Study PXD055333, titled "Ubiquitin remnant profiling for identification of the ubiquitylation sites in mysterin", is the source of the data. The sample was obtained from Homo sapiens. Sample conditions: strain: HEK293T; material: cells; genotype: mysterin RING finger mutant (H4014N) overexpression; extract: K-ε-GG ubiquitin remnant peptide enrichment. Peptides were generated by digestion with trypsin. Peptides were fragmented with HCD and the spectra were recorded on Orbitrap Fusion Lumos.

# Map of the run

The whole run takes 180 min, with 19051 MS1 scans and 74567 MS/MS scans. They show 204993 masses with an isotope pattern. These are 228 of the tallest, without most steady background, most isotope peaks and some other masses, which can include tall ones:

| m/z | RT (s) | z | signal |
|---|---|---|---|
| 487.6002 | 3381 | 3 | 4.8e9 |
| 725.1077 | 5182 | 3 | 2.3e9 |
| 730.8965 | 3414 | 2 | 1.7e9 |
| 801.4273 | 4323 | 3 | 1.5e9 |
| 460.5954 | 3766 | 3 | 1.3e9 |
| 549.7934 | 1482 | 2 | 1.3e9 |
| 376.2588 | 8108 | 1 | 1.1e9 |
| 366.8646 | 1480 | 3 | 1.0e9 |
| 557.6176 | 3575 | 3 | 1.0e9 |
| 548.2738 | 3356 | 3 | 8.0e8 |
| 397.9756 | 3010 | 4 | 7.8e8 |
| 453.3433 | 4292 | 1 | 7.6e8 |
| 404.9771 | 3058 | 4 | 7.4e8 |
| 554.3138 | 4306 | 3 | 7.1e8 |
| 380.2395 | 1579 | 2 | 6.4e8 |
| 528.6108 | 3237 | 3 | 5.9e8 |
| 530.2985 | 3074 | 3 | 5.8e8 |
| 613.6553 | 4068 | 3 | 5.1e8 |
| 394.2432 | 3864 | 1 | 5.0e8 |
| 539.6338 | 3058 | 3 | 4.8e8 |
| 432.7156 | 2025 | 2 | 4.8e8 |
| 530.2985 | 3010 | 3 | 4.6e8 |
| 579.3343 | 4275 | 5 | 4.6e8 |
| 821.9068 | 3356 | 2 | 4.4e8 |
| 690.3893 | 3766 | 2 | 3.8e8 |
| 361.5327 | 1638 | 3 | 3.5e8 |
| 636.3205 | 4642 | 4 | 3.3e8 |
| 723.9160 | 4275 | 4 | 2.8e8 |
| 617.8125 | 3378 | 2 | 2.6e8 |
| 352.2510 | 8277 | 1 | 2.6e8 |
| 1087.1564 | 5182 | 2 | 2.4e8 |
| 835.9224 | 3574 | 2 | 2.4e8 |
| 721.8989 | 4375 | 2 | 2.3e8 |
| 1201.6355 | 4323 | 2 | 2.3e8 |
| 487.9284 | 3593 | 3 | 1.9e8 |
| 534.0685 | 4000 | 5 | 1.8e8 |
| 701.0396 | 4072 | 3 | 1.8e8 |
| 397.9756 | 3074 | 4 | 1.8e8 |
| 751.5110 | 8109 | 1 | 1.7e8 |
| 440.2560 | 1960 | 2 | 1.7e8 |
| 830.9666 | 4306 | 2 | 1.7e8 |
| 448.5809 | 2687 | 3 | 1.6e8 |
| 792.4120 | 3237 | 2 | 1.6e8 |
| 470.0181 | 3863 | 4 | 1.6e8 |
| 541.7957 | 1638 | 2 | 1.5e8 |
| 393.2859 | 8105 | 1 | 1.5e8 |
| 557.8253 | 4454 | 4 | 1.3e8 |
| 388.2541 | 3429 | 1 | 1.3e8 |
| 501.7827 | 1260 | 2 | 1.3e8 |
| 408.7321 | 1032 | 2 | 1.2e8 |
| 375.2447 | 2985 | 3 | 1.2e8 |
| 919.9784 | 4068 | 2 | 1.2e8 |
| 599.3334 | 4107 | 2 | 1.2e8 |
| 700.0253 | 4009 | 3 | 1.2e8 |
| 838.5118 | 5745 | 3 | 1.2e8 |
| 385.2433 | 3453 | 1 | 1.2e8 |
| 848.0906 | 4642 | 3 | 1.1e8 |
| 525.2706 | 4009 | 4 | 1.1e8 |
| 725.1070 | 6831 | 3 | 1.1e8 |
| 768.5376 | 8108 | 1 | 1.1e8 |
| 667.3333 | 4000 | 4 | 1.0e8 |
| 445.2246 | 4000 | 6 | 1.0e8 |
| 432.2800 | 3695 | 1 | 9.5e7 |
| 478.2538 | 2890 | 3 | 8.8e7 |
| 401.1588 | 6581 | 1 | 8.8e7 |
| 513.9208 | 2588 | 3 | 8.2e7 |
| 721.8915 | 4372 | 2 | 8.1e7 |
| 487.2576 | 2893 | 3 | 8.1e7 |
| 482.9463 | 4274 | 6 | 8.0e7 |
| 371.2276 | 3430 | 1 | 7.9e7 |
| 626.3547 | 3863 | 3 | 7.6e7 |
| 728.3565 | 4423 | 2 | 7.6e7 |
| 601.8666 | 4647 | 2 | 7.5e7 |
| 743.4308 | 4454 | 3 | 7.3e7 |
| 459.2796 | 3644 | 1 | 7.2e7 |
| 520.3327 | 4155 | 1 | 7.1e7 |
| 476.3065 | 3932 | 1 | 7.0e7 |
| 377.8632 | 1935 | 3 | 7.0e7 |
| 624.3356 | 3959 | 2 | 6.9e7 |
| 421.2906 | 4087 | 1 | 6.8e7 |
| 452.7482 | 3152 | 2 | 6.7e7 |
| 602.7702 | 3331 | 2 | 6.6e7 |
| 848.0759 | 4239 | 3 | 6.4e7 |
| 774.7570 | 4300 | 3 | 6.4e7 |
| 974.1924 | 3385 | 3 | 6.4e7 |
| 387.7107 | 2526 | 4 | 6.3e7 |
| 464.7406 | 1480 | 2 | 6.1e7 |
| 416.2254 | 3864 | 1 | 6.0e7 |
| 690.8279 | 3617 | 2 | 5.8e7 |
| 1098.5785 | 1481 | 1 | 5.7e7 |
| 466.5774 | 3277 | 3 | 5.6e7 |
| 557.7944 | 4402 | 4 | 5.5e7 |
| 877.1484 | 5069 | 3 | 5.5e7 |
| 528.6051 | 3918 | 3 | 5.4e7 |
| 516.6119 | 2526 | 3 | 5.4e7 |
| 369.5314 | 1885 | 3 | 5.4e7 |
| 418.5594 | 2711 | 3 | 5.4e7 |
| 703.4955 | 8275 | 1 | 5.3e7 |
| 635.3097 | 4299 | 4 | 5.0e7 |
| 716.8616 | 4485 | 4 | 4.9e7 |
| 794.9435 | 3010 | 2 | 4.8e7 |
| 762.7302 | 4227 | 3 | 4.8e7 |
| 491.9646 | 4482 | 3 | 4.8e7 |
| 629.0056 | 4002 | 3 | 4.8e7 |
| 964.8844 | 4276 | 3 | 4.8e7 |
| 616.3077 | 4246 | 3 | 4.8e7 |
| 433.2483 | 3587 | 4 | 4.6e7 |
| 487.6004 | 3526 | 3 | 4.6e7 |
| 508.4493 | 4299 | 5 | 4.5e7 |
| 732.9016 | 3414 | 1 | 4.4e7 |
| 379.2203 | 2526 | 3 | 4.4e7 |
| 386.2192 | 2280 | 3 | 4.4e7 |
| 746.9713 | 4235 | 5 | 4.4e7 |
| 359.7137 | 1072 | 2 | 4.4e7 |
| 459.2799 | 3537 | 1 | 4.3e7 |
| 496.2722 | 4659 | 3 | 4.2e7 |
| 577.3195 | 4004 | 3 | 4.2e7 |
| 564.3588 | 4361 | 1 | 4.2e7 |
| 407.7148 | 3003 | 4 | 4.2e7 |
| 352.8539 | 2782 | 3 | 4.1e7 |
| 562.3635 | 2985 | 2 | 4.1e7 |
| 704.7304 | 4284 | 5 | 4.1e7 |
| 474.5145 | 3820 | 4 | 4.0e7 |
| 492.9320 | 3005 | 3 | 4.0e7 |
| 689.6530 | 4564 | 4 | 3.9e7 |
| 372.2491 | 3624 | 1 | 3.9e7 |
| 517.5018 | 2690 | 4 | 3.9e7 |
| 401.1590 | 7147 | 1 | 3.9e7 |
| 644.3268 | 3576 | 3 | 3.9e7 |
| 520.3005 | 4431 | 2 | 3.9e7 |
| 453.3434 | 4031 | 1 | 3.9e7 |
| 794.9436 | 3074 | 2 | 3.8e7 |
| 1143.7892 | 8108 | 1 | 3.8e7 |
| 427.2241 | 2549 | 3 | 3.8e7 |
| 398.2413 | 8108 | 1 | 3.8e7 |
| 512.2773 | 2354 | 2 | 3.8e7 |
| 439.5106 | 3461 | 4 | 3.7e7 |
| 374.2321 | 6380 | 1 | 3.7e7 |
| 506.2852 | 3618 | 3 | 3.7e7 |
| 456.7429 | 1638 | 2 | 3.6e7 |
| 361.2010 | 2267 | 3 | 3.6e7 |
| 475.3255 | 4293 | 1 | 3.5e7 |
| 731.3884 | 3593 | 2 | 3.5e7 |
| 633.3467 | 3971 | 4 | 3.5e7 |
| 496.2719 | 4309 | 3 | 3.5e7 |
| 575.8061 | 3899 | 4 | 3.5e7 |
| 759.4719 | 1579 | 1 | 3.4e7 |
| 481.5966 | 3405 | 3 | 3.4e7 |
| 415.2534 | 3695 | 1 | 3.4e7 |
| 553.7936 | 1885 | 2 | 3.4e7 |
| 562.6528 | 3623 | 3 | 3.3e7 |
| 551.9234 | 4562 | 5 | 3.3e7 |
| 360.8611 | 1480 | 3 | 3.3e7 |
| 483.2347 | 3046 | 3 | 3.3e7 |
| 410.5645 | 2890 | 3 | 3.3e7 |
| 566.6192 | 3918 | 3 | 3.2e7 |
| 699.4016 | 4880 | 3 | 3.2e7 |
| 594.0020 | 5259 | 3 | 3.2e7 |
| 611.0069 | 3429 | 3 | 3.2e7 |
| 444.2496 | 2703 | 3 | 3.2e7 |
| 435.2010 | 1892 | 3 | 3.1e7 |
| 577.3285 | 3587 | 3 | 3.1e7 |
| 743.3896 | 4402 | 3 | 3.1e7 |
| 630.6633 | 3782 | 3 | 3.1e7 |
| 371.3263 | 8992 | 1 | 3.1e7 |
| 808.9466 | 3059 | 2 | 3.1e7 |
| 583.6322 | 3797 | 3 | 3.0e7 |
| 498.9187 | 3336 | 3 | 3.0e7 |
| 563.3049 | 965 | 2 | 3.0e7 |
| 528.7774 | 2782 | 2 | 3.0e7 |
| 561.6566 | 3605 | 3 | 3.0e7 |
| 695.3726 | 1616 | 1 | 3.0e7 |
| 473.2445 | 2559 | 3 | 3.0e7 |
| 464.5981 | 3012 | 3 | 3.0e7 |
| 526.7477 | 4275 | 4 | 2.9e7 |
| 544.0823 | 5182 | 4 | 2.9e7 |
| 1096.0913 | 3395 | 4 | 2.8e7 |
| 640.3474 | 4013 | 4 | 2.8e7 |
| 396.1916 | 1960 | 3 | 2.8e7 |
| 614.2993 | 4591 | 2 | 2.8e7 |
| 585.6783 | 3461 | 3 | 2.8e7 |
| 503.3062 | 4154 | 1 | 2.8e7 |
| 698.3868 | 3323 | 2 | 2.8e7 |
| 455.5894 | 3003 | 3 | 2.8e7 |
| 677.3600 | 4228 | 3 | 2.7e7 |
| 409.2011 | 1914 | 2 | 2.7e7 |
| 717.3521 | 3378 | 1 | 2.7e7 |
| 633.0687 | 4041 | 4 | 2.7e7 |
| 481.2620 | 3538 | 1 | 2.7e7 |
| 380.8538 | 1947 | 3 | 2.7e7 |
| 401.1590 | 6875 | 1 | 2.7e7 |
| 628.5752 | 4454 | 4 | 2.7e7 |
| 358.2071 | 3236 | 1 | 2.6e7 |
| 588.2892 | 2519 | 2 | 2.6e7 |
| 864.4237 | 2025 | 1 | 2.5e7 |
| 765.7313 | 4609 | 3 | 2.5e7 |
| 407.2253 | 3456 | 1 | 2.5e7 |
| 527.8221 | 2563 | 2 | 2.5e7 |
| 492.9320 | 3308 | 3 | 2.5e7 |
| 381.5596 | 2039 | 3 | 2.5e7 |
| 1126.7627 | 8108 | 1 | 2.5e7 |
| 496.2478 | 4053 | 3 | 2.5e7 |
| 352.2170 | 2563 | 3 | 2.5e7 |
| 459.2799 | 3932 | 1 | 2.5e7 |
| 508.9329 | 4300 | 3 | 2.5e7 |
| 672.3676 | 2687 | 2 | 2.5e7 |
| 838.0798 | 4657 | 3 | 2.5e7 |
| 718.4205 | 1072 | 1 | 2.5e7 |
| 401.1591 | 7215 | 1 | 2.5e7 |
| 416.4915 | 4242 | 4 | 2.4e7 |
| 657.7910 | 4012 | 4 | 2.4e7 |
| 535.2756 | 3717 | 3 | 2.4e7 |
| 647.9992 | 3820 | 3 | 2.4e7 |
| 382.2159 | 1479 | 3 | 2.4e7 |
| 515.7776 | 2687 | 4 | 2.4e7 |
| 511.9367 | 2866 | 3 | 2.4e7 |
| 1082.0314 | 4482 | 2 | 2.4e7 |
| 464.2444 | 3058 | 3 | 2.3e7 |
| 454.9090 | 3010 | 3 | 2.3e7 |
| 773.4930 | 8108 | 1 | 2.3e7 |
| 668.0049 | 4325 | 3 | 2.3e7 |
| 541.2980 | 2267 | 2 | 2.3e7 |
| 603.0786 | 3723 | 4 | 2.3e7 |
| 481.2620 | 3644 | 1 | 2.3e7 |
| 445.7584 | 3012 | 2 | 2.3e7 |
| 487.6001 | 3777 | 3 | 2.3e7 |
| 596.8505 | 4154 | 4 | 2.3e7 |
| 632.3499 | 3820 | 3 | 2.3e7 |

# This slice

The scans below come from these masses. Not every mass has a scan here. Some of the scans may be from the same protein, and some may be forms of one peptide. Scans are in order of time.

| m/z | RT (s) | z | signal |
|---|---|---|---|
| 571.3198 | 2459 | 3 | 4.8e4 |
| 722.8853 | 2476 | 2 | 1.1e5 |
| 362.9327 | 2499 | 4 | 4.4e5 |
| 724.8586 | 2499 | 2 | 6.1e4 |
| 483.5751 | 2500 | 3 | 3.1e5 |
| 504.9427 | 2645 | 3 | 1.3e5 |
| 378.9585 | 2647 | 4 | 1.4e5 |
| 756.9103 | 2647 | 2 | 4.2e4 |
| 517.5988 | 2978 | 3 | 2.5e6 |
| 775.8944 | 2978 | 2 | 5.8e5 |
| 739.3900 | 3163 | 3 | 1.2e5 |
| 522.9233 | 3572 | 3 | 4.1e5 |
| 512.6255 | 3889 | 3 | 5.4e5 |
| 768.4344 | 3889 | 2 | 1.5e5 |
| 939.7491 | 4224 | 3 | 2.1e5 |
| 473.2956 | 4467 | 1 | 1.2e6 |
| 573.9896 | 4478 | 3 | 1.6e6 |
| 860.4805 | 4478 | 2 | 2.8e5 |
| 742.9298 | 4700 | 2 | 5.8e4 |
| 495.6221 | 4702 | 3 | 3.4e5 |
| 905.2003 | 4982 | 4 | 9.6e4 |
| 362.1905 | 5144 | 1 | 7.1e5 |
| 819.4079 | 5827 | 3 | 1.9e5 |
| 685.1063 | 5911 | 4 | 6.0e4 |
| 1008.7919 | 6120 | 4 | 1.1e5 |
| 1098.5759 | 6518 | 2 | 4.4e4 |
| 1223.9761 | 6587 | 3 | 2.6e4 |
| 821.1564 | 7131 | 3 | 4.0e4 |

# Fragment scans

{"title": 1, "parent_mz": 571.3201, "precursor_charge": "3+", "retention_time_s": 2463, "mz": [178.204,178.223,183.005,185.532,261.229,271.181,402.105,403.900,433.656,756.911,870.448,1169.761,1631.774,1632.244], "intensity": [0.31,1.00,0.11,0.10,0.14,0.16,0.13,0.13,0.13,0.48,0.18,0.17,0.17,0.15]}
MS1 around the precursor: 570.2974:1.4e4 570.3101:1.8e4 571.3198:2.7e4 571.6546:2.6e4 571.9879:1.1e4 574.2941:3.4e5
Best candidate: AKAELAK(+114.04)ETDPLRR
Match probability: 0.55
Alternative assignments: another sequence or form (prob. 0.45)
Source protein: DNA polymerase delta catalytic subunit (POLD1, P28340), if the peptide is right
Peak identities: b_3+ 271.181, y_12++ 756.911

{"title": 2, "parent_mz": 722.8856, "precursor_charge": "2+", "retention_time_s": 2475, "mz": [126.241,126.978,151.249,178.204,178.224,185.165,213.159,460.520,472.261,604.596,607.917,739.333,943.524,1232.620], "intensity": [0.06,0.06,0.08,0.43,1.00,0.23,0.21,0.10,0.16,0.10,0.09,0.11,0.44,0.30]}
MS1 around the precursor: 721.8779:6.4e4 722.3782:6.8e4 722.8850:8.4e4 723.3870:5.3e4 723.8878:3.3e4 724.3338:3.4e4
Best candidate: LVSSDPEINTK(+114.04)K
Match probability: 0.55
Alternative assignments: LVSSDPEINTKK(+114.04) (prob. 0.05); another sequence or form (prob. 0.40)
Positional isomers that this scan does not fully resolve.
Source protein: Nuclear migration protein nudC (NUDC, Q9Y266), if the peptide is right
Peak identities (best match): a_2+ 185.165, b_2+ 213.159, y_7++ 472.261, y_7+ 943.524, y_10+ 1232.620

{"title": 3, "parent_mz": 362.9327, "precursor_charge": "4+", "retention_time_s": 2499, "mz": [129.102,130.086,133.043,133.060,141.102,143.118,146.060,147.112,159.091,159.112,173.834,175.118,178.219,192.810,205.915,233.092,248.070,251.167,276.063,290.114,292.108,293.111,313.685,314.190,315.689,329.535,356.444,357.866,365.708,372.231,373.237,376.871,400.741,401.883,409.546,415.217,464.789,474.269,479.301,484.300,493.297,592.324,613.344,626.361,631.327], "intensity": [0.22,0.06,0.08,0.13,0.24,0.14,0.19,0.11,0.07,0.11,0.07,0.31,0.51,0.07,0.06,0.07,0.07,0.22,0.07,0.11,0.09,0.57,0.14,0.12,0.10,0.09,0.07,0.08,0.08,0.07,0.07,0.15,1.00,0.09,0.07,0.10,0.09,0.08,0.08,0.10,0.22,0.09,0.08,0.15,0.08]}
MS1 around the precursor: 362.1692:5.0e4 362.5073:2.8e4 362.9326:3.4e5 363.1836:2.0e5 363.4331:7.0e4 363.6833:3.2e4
Best candidate: MDC(+57.02)K(+114.04)GLEAVRR
Match probability: 0.99
Source protein: DNA polymerase delta catalytic subunit (POLD1, P28340)
Peak identities: imm(C(cam)) 133.043, y_1+ 175.118, y_4++ 251.167, y_2-NH3+ 314.190, y_5++ 315.689, y_6++ 372.231, y_7++ 400.741, y_4-NH3+ 484.300, y_5-NH3+ 613.344

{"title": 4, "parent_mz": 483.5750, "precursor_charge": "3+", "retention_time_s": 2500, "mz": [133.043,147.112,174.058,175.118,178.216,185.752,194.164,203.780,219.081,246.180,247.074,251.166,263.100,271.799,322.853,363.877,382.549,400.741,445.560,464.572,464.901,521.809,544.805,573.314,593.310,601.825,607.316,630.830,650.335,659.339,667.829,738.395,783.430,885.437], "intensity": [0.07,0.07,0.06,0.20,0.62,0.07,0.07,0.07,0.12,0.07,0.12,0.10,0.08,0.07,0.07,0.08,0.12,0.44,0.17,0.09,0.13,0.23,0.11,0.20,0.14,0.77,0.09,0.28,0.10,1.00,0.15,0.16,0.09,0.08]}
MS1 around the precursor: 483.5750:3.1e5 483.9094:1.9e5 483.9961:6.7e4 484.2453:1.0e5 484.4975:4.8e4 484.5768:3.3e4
Same neutral mass as scan 3, at another charge and at about the same time. The peaks in common include that scan's y_1+, y_4++ and y_7++.
Best candidate: MDC(+57.02)K(+114.04)GLEAVRR
Match probability: 0.99
Source protein: DNA polymerase delta catalytic subunit (POLD1, P28340)
Peak identities: imm(C(cam)) 133.043, y_1+ 175.118, a_2+ 219.081, b_2+ 247.074, y_4++ 251.166, y_7++ 400.741, y_8++ 521.809, y_9-NH3++ 593.310, y_9++ 601.825, y_10-H2O++ 650.335, y_10++ 659.339

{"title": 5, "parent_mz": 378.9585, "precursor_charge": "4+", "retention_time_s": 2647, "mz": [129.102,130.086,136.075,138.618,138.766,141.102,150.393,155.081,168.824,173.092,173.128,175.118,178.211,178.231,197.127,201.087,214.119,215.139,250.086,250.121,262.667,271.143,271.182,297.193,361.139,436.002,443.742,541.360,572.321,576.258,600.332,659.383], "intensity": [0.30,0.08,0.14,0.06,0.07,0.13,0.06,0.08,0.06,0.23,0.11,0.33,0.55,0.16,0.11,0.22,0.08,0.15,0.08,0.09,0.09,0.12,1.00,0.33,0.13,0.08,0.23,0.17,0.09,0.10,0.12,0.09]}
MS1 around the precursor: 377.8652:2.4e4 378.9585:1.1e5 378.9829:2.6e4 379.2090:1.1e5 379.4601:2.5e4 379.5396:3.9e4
Best candidate: AELAK(+114.04)ETDPLRR
Match probability: 0.90
Source protein: DNA polymerase delta catalytic subunit (POLD1, P28340)
Peak identities: a_2+ 173.092, y_1+ 175.118, b_2+ 201.087, y_4-NH3++ 262.667, y_4++ 271.182, y_7++ 443.742, y_4+ 541.360, y_9++ 600.332

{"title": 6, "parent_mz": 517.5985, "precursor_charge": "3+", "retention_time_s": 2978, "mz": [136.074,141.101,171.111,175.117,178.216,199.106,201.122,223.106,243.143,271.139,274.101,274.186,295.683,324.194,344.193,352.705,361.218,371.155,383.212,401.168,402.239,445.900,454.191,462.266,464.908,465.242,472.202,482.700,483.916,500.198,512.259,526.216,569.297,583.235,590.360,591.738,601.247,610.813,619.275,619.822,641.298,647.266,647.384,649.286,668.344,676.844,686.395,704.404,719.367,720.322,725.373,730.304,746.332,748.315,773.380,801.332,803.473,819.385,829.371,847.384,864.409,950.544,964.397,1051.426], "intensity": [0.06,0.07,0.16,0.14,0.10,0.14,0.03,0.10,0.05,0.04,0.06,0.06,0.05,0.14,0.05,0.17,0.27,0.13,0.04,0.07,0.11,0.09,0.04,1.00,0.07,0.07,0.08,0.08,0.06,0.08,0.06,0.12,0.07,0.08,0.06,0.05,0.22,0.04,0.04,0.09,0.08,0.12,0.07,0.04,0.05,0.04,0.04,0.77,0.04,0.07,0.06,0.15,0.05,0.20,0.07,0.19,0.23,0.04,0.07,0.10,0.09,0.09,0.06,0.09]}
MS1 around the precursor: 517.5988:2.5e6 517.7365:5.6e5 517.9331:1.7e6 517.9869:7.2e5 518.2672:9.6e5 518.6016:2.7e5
Best candidate: TPTGDEFVK(+114.04)TSVR
Match probability: 0.99
Source protein: DNA polymerase delta catalytic subunit (POLD1, P28340)
Peak identities: a_2+ 171.111, y_1+ 175.117, b_2+ 199.106, internal-TGD 274.101, y_2+ 274.186, y_3-NH3+ 344.193, y_5++ 352.705, y_3+ 361.218, internal-PTGD 371.155, y_6++ 402.239, b_5-H2O+ 454.191, y_4+ 462.266, b_5+ 472.202, y_12+++ 483.916, internal-PTGDE 500.198, b_6-H2O+ 583.235, b_6+ 601.247, internal-PTGDEF 647.266, y_11++ 676.844, y_5-H2O+ 686.395, y_5+ 704.404, a_7+ 720.322, y_12++ 725.373, b_7-H2O+ 730.304, b_7+ 748.315, y_6+ 803.473, a_8+ 819.385, b_8-H2O+ 829.371, b_8+ 847.384, y_7+ 950.544

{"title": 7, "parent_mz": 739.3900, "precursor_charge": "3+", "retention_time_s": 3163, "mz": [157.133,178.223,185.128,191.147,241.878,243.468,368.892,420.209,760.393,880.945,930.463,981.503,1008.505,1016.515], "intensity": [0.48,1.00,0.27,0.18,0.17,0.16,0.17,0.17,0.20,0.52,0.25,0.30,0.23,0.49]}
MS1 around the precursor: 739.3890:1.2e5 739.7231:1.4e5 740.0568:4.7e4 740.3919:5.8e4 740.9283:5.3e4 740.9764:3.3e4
Best candidate: AIATVSENTKQEAIDEVK(+114.04)R
Match probability: 0.55
Alternative assignments: another sequence or form (prob. 0.45)
Source protein: Rab GTPase-binding effector protein 1 (RABEP1, Q15276), if the peptide is right
Peak identities: a_2+ 157.133, b_2+ 185.128, y_5+ 760.393, y_14++ 880.945, y_15++ 930.463, y_17++ 1016.515

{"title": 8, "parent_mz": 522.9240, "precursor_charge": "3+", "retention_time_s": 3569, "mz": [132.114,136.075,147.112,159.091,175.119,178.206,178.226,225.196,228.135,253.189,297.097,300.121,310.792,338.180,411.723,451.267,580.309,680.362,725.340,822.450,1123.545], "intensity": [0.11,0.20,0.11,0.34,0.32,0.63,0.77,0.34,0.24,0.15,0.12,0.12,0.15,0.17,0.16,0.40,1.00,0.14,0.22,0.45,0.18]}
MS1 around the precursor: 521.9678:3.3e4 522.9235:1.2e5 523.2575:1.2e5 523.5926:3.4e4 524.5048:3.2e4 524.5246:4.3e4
Best candidate: VQDTDWK(+114.04)ELYR
Match probability: 0.99
Source protein: F-box only protein 7 (FBXO7, Q9Y3I1)
Peak identities: imm(Y) 136.075, imm(W) 159.091, y_1+ 175.119, b_2+ 228.135, y_2+ 338.180, y_5++ 411.723, y_3+ 451.267, y_4+ 580.309, y_10-H2O++ 725.340, y_5+ 822.450, y_7+ 1123.545

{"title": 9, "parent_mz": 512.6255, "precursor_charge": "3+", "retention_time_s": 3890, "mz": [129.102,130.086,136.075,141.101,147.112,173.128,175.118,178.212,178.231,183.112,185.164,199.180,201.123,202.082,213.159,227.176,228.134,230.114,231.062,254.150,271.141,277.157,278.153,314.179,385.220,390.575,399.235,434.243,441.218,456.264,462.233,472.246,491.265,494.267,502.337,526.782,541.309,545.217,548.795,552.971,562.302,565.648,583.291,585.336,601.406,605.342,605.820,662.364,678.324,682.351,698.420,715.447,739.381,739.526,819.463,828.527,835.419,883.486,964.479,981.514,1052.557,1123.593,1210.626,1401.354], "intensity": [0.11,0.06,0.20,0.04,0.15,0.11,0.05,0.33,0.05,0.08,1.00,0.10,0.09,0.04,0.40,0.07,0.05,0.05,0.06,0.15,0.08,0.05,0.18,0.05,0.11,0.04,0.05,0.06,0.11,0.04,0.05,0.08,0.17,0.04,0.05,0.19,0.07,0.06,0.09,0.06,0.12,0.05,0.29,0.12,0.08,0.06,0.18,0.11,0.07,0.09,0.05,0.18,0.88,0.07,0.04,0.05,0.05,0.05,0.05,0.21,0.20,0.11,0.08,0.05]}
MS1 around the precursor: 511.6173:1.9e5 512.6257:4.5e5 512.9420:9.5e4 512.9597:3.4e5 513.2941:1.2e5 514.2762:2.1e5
Best candidate: VIISAAK(+114.04)GVAAYMK
Match probability: 0.99
Source protein: DNA polymerase delta catalytic subunit (POLD1, P28340)
Peak identities: y_1-H2O+ 129.102, y_1-NH3+ 130.086, imm(Y) 136.075, y_1+ 147.112, internal-IS-CO 173.128, internal-IS-H2O 183.112, a_2+ 185.164, internal-II-CO 199.180, internal-IS 201.123, b_2+ 213.159, internal-II 227.176, internal-GVA 228.134, internal-SAA 230.114, y_2+ 278.153, internal-AAK(+114.04) 385.220, internal-K(+114.04)GV 399.235, y_3+ 441.218, y_8++ 491.265, y_9++ 526.782, y_10++ 562.302, y_5+ 583.291, y_11++ 605.820, y_12++ 662.364, y_6+ 682.351, y_7+ 739.381, y_8-NH3+ 964.479, y_8+ 981.514, y_9+ 1052.557, y_10+ 1123.593, y_11+ 1210.626

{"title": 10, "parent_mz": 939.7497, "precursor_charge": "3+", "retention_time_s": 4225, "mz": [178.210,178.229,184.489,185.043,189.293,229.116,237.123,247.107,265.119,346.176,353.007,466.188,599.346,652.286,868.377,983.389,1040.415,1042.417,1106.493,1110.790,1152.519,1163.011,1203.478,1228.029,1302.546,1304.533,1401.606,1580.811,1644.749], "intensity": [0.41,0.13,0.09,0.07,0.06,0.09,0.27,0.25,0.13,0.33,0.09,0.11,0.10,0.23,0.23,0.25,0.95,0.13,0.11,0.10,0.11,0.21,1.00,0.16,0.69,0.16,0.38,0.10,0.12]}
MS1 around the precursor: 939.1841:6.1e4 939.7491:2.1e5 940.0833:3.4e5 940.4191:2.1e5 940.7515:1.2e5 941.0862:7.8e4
Best candidate: YTVEN(+0.98)GYSTSAK(+114.04)VVYGDTDSVMC(+57.02)R
Match probability: 0.90
Source protein: DNA polymerase delta catalytic subunit (POLD1, P28340)
Peak identities: internal-VE 229.116, a_2+ 237.123, b_2-H2O+ 247.107, b_2+ 265.119, b_3-H2O+ 346.176, y_3+ 466.188, y_5+ 652.286, y_7+ 868.377, y_8+ 983.389, y_9+ 1040.415, y_20++ 1163.011, y_10+ 1203.478, y_11+ 1302.546, y_12+ 1401.606

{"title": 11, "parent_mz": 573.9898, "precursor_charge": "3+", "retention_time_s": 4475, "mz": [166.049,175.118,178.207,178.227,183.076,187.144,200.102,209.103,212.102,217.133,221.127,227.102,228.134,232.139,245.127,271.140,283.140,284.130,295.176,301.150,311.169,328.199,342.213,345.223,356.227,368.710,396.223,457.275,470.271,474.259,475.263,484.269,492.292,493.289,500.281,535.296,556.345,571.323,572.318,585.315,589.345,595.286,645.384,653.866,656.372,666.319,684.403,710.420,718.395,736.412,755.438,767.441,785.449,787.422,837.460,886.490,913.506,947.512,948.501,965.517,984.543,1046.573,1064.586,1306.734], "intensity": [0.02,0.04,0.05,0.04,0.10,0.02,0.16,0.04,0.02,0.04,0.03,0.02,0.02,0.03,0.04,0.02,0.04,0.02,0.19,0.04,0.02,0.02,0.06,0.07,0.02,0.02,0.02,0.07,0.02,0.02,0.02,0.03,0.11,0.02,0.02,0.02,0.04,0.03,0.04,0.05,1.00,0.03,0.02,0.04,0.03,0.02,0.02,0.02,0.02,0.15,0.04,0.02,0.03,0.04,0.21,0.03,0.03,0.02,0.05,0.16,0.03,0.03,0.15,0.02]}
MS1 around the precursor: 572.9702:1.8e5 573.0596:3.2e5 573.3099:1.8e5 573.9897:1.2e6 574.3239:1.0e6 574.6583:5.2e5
Best candidate: AQTLK(+114.04)VQTFPFLGR
Match probability: 0.99
Source protein: DNA polymerase delta catalytic subunit (POLD1, P28340)
Peak identities: y_1+ 175.118, b_2-NH3+ 183.076, b_2+ 200.102, internal-FP-CO 217.133, internal-VQ 228.134, y_2+ 232.139, internal-FP 245.127, b_3-H2O+ 283.140, y_5++ 295.176, b_3+ 301.150, y_3-NH3+ 328.199, internal-K(+114.04)V 342.213, y_3+ 345.223, internal-LK(+114.04) 356.227, y_6++ 368.710, b_4-H2O+ 396.223, internal-TLK(+114.04) 457.275, internal-K(+114.04)VQ 470.271, y_8-H2O++ 474.259, y_4-NH3+ 475.263, y_4+ 492.292, internal-TLK(+114.04)V 556.345, internal-K(+114.04)VQT 571.323, y_5-NH3+ 572.318, y_5+ 589.345, y_10++ 653.866, b_5+ 656.372, y_6+ 736.412, b_6+ 755.438, y_7+ 837.460, y_8-H2O+ 947.512, y_8+ 965.517, b_8+ 984.543, y_9-H2O+ 1046.573, y_9+ 1064.586, y_10+ 1306.734

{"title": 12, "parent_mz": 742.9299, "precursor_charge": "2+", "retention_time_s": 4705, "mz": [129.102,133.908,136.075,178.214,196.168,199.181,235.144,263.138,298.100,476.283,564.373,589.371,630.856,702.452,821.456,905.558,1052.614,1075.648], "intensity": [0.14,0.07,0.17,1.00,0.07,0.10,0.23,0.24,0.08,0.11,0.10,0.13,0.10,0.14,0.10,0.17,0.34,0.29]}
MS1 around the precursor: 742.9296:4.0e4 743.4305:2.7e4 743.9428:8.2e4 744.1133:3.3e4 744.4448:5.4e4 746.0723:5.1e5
Best candidate: VYFPYLLISK(+114.04)K
Match probability: 0.98
Source protein: DNA polymerase delta catalytic subunit (POLD1, P28340)
Peak identities: y_1-H2O+ 129.102, imm(Y) 136.075, a_2+ 235.144, b_2+ 263.138, y_3+ 476.283, y_4+ 589.371, y_5+ 702.452, y_8+ 1075.648

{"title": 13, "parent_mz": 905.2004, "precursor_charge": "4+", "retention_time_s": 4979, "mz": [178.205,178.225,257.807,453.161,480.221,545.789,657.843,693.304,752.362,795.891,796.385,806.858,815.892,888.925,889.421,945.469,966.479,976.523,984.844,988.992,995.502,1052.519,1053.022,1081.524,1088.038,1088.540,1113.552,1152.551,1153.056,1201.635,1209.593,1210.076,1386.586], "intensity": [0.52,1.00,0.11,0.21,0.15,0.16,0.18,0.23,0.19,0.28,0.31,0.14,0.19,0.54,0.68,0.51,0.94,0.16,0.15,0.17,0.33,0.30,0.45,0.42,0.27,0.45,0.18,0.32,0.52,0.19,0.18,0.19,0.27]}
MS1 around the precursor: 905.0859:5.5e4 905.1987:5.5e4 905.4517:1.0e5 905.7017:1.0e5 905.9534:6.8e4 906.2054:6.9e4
Best candidate: LK(+114.04)EKATQC(+57.02)QLEADVLWSDVVSHPPEGPWQR
Match probability: 0.45
Alternative assignments: LKEK(+114.04)ATQC(+57.02)QLEADVLWSDVVSHPPEGPWQR (prob. 0.45)
Positional isomers that this scan does not fully resolve.
Source protein: DNA polymerase delta catalytic subunit (POLD1, P28340)
Peak identities (best match): b_10++ 657.843, y_13++ 752.362, y_14++ 795.891, y_14++ iso1 796.385, y_15++ 888.925, y_15++ iso1 889.421, y_16++ 945.469, y_8+ 966.479, y_18++ 1052.519, y_18++ iso1 1053.022, y_19++ 1088.038, y_19++ iso1 1088.540, y_20++ 1152.551, y_20++ iso1 1153.056

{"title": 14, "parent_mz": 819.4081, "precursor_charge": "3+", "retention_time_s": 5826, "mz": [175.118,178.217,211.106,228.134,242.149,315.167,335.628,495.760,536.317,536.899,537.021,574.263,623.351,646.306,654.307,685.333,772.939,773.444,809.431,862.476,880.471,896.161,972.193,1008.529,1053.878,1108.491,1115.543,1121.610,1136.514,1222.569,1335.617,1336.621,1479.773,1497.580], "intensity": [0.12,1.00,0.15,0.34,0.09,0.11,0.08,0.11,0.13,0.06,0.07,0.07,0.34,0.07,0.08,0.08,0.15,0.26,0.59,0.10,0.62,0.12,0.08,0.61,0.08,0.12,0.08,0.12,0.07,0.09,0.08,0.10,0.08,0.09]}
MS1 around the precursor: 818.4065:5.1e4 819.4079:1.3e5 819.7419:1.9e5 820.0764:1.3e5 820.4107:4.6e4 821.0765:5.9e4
Best candidate: VQSYEK(+114.04)EEDLLQAWSTFIR
Match probability: 0.99
Source protein: DNA polymerase delta catalytic subunit (POLD1, P28340)
Peak identities: y_1+ 175.118, b_2-NH3+ 211.106, b_2+ 228.134, internal-LQ 242.149, b_3+ 315.167, y_8-H2O++ 495.760, y_4+ 536.317, y_5+ 623.351, y_6+ 809.431, y_7+ 880.471, y_8+ 1008.529, y_9+ 1121.610, b_10+ 1335.617, b_10+ iso1 1336.621

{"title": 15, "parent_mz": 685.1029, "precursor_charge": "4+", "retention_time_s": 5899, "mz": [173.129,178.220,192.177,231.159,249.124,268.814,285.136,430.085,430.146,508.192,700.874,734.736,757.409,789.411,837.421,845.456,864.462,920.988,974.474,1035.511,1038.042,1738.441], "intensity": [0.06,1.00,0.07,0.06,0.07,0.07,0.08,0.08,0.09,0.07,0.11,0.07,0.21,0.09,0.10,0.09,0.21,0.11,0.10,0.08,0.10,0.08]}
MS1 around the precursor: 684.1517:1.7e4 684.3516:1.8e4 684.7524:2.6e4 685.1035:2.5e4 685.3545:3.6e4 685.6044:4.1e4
Best candidate: FEDGTISFLDVIALK(+114.04)HGFDTLER
Match probability: 0.90
Source protein: Molybdenum cofactor sulfurase (MOCOS, Q96EN8)
Peak identities: a_2+ 249.124, y_11++ 700.874, y_12++ 757.409, y_7+ 837.421, y_14++ 864.462, y_15++ 920.988, y_8+ 974.474, y_17++ 1038.042

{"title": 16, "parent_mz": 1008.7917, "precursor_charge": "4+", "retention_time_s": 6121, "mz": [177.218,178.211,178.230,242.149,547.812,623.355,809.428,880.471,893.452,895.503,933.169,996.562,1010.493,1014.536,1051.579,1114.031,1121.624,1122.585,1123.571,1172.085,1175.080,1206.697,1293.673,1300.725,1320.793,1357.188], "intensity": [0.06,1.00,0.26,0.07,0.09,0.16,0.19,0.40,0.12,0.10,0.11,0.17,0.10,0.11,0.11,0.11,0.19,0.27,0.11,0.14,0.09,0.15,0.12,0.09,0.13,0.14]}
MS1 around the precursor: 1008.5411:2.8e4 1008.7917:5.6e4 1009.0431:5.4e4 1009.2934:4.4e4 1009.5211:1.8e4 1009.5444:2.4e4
Best candidate: LALTLRPC(+57.02)APILGAK(+114.04)VQSYEKEEDLLQAWSTFIR at M+1
Match probability: 0.30
Alternative assignments: LALTLRPC(+57.02)APILGAKVQSYEK(+114.04)EEDLLQAWSTFIR at M+1 (prob. 0.25); another sequence or form (prob. 0.45)
Positional isomers that this scan does not fully resolve.
Source protein: DNA polymerase delta catalytic subunit (POLD1, P28340), if the peptide is right
Peak identities (best match): internal-LGA 242.149, y_5+ 623.355, y_6+ 809.428, y_7+ 880.471, b_24+++ 933.169, b_9+ 996.562, y_9+ 1121.624, b_11+ 1206.697

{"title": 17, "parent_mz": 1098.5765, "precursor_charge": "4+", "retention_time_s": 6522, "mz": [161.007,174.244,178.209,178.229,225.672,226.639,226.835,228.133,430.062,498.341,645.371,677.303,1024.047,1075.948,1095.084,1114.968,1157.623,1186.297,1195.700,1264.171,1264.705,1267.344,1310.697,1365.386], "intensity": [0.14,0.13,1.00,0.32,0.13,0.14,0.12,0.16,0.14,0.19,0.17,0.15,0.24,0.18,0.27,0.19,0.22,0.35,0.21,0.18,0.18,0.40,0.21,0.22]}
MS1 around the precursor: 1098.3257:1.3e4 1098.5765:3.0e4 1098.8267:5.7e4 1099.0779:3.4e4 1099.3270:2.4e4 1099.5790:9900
Best candidate: GVAAYMK(+114.04)SEDPLFVLEHSLPIDTQYYLEQQLAKPLLR at M+1
Match probability: 0.60
Alternative assignments: another sequence or form (prob. 0.40)
Source protein: DNA polymerase delta catalytic subunit (POLD1, P28340), if the peptide is right
Peak identities: b_3+ 228.133, y_4+ 498.341, y_18++ 1095.084, y_10+ 1195.700

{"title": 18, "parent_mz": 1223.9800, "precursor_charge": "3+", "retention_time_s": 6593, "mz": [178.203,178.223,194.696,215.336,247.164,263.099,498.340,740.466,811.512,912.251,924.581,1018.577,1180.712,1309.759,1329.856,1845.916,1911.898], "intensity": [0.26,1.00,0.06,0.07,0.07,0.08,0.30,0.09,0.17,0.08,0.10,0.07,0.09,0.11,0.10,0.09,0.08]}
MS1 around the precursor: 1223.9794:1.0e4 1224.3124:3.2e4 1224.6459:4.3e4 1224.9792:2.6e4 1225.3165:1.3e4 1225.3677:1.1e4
Best candidate: SEDPLFVLEHSLPIDTQYYLEQQLAK(+114.04)PLLR
Match probability: 0.60
Alternative assignments: another sequence or form (prob. 0.40)
Source protein: DNA polymerase delta catalytic subunit (POLD1, P28340), if the peptide is right
Peak identities: y_4+ 498.340, y_5+ 740.466, y_6+ 811.512, y_7+ 924.581, y_9+ 1180.712, y_10+ 1309.759

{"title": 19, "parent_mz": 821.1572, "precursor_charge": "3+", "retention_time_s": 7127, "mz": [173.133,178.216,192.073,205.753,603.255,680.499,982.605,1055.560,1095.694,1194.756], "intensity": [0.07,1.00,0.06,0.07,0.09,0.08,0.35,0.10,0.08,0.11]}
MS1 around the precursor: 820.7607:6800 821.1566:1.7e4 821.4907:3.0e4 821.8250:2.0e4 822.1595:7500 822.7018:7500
Best candidate: QALNLPDVFGLVVLPLELK(+114.04)LR
Match probability: 0.60
Alternative assignments: another sequence or form (prob. 0.40)
Source protein: F-box only protein 7 (FBXO7, Q9Y3I1), if the peptide is right
Peak identities: y_7+ 982.605, b_10+ 1055.560, y_8+ 1095.694, y_9+ 1194.756

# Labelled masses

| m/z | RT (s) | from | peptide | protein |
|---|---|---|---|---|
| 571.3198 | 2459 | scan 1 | AKAELAK(+114.04)ETDPLRR (uncertain) | POLD1, if the peptide is right |
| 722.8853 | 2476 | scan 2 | LVSSDPEINTK(+114.04)K (uncertain) | NUDC, if the peptide is right |
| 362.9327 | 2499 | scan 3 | MDC(+57.02)K(+114.04)GLEAVRR | POLD1 |
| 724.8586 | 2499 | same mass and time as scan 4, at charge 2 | MDC(+57.02)K(+114.04)GLEAVRR | POLD1 |
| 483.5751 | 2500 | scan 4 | MDC(+57.02)K(+114.04)GLEAVRR | POLD1 |
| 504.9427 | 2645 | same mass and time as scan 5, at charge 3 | AELAK(+114.04)ETDPLRR | POLD1 |
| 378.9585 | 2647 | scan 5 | AELAK(+114.04)ETDPLRR | POLD1 |
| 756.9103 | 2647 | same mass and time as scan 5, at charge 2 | AELAK(+114.04)ETDPLRR | POLD1 |
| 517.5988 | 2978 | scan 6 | TPTGDEFVK(+114.04)TSVR | POLD1 |
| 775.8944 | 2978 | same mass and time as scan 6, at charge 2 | TPTGDEFVK(+114.04)TSVR | POLD1 |
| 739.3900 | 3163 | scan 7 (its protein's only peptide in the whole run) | AIATVSENTKQEAIDEVK(+114.04)R (uncertain) | RABEP1, if the peptide is right (rests on one peptide) |
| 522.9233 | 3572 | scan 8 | VQDTDWK(+114.04)ELYR | FBXO7 |
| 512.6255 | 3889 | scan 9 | VIISAAK(+114.04)GVAAYMK | POLD1 |
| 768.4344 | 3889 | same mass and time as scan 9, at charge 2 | VIISAAK(+114.04)GVAAYMK | POLD1 |
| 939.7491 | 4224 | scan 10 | YTVEN(+0.98)GYSTSAK(+114.04)VVYGDTDSVMC(+57.02)R | POLD1 |
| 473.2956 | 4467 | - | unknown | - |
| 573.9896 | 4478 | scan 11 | AQTLK(+114.04)VQTFPFLGR | POLD1 |
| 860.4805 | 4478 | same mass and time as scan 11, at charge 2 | AQTLK(+114.04)VQTFPFLGR | POLD1 |
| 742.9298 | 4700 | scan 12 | VYFPYLLISK(+114.04)K | POLD1 |
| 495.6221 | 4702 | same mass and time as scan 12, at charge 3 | VYFPYLLISK(+114.04)K | POLD1 |
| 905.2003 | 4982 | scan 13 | LK(+114.04)EKATQC(+57.02)QLEADVLWSDVVSHPPEGPWQR (site uncertain) | POLD1 |
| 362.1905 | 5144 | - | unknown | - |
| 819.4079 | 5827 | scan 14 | VQSYEK(+114.04)EEDLLQAWSTFIR | POLD1 |
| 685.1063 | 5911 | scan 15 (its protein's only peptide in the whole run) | FEDGTISFLDVIALK(+114.04)HGFDTLER | MOCOS (rests on one peptide) |
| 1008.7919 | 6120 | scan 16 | LALTLRPC(+57.02)APILGAK(+114.04)VQSYEKEEDLLQAWSTFIR at M+1 (only a guess) | POLD1, if the peptide is right |
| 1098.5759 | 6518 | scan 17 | GVAAYMK(+114.04)SEDPLFVLEHSLPIDTQYYLEQQLAKPLLR at M+1 (uncertain) | POLD1, if the peptide is right |
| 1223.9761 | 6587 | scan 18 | SEDPLFVLEHSLPIDTQYYLEQQLAK(+114.04)PLLR (uncertain) | POLD1, if the peptide is right |
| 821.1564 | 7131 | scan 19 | QALNLPDVFGLVVLPLELK(+114.04)LR (uncertain) | FBXO7, if the peptide is right |

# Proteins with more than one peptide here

- Scans 3, 4, 5, 6, 9, 10, 11, 12, 13 and 14: 9 peptides of DNA polymerase delta catalytic subunit (POLD1, P28340). These scans cover residues 277-306, 368-386, 410-423, 640-652, 672-683, 739-762, 797-807, 824-834 and 925-938 of its 1107 residues. Scans 1, 16, 17 and 18 may belong here too.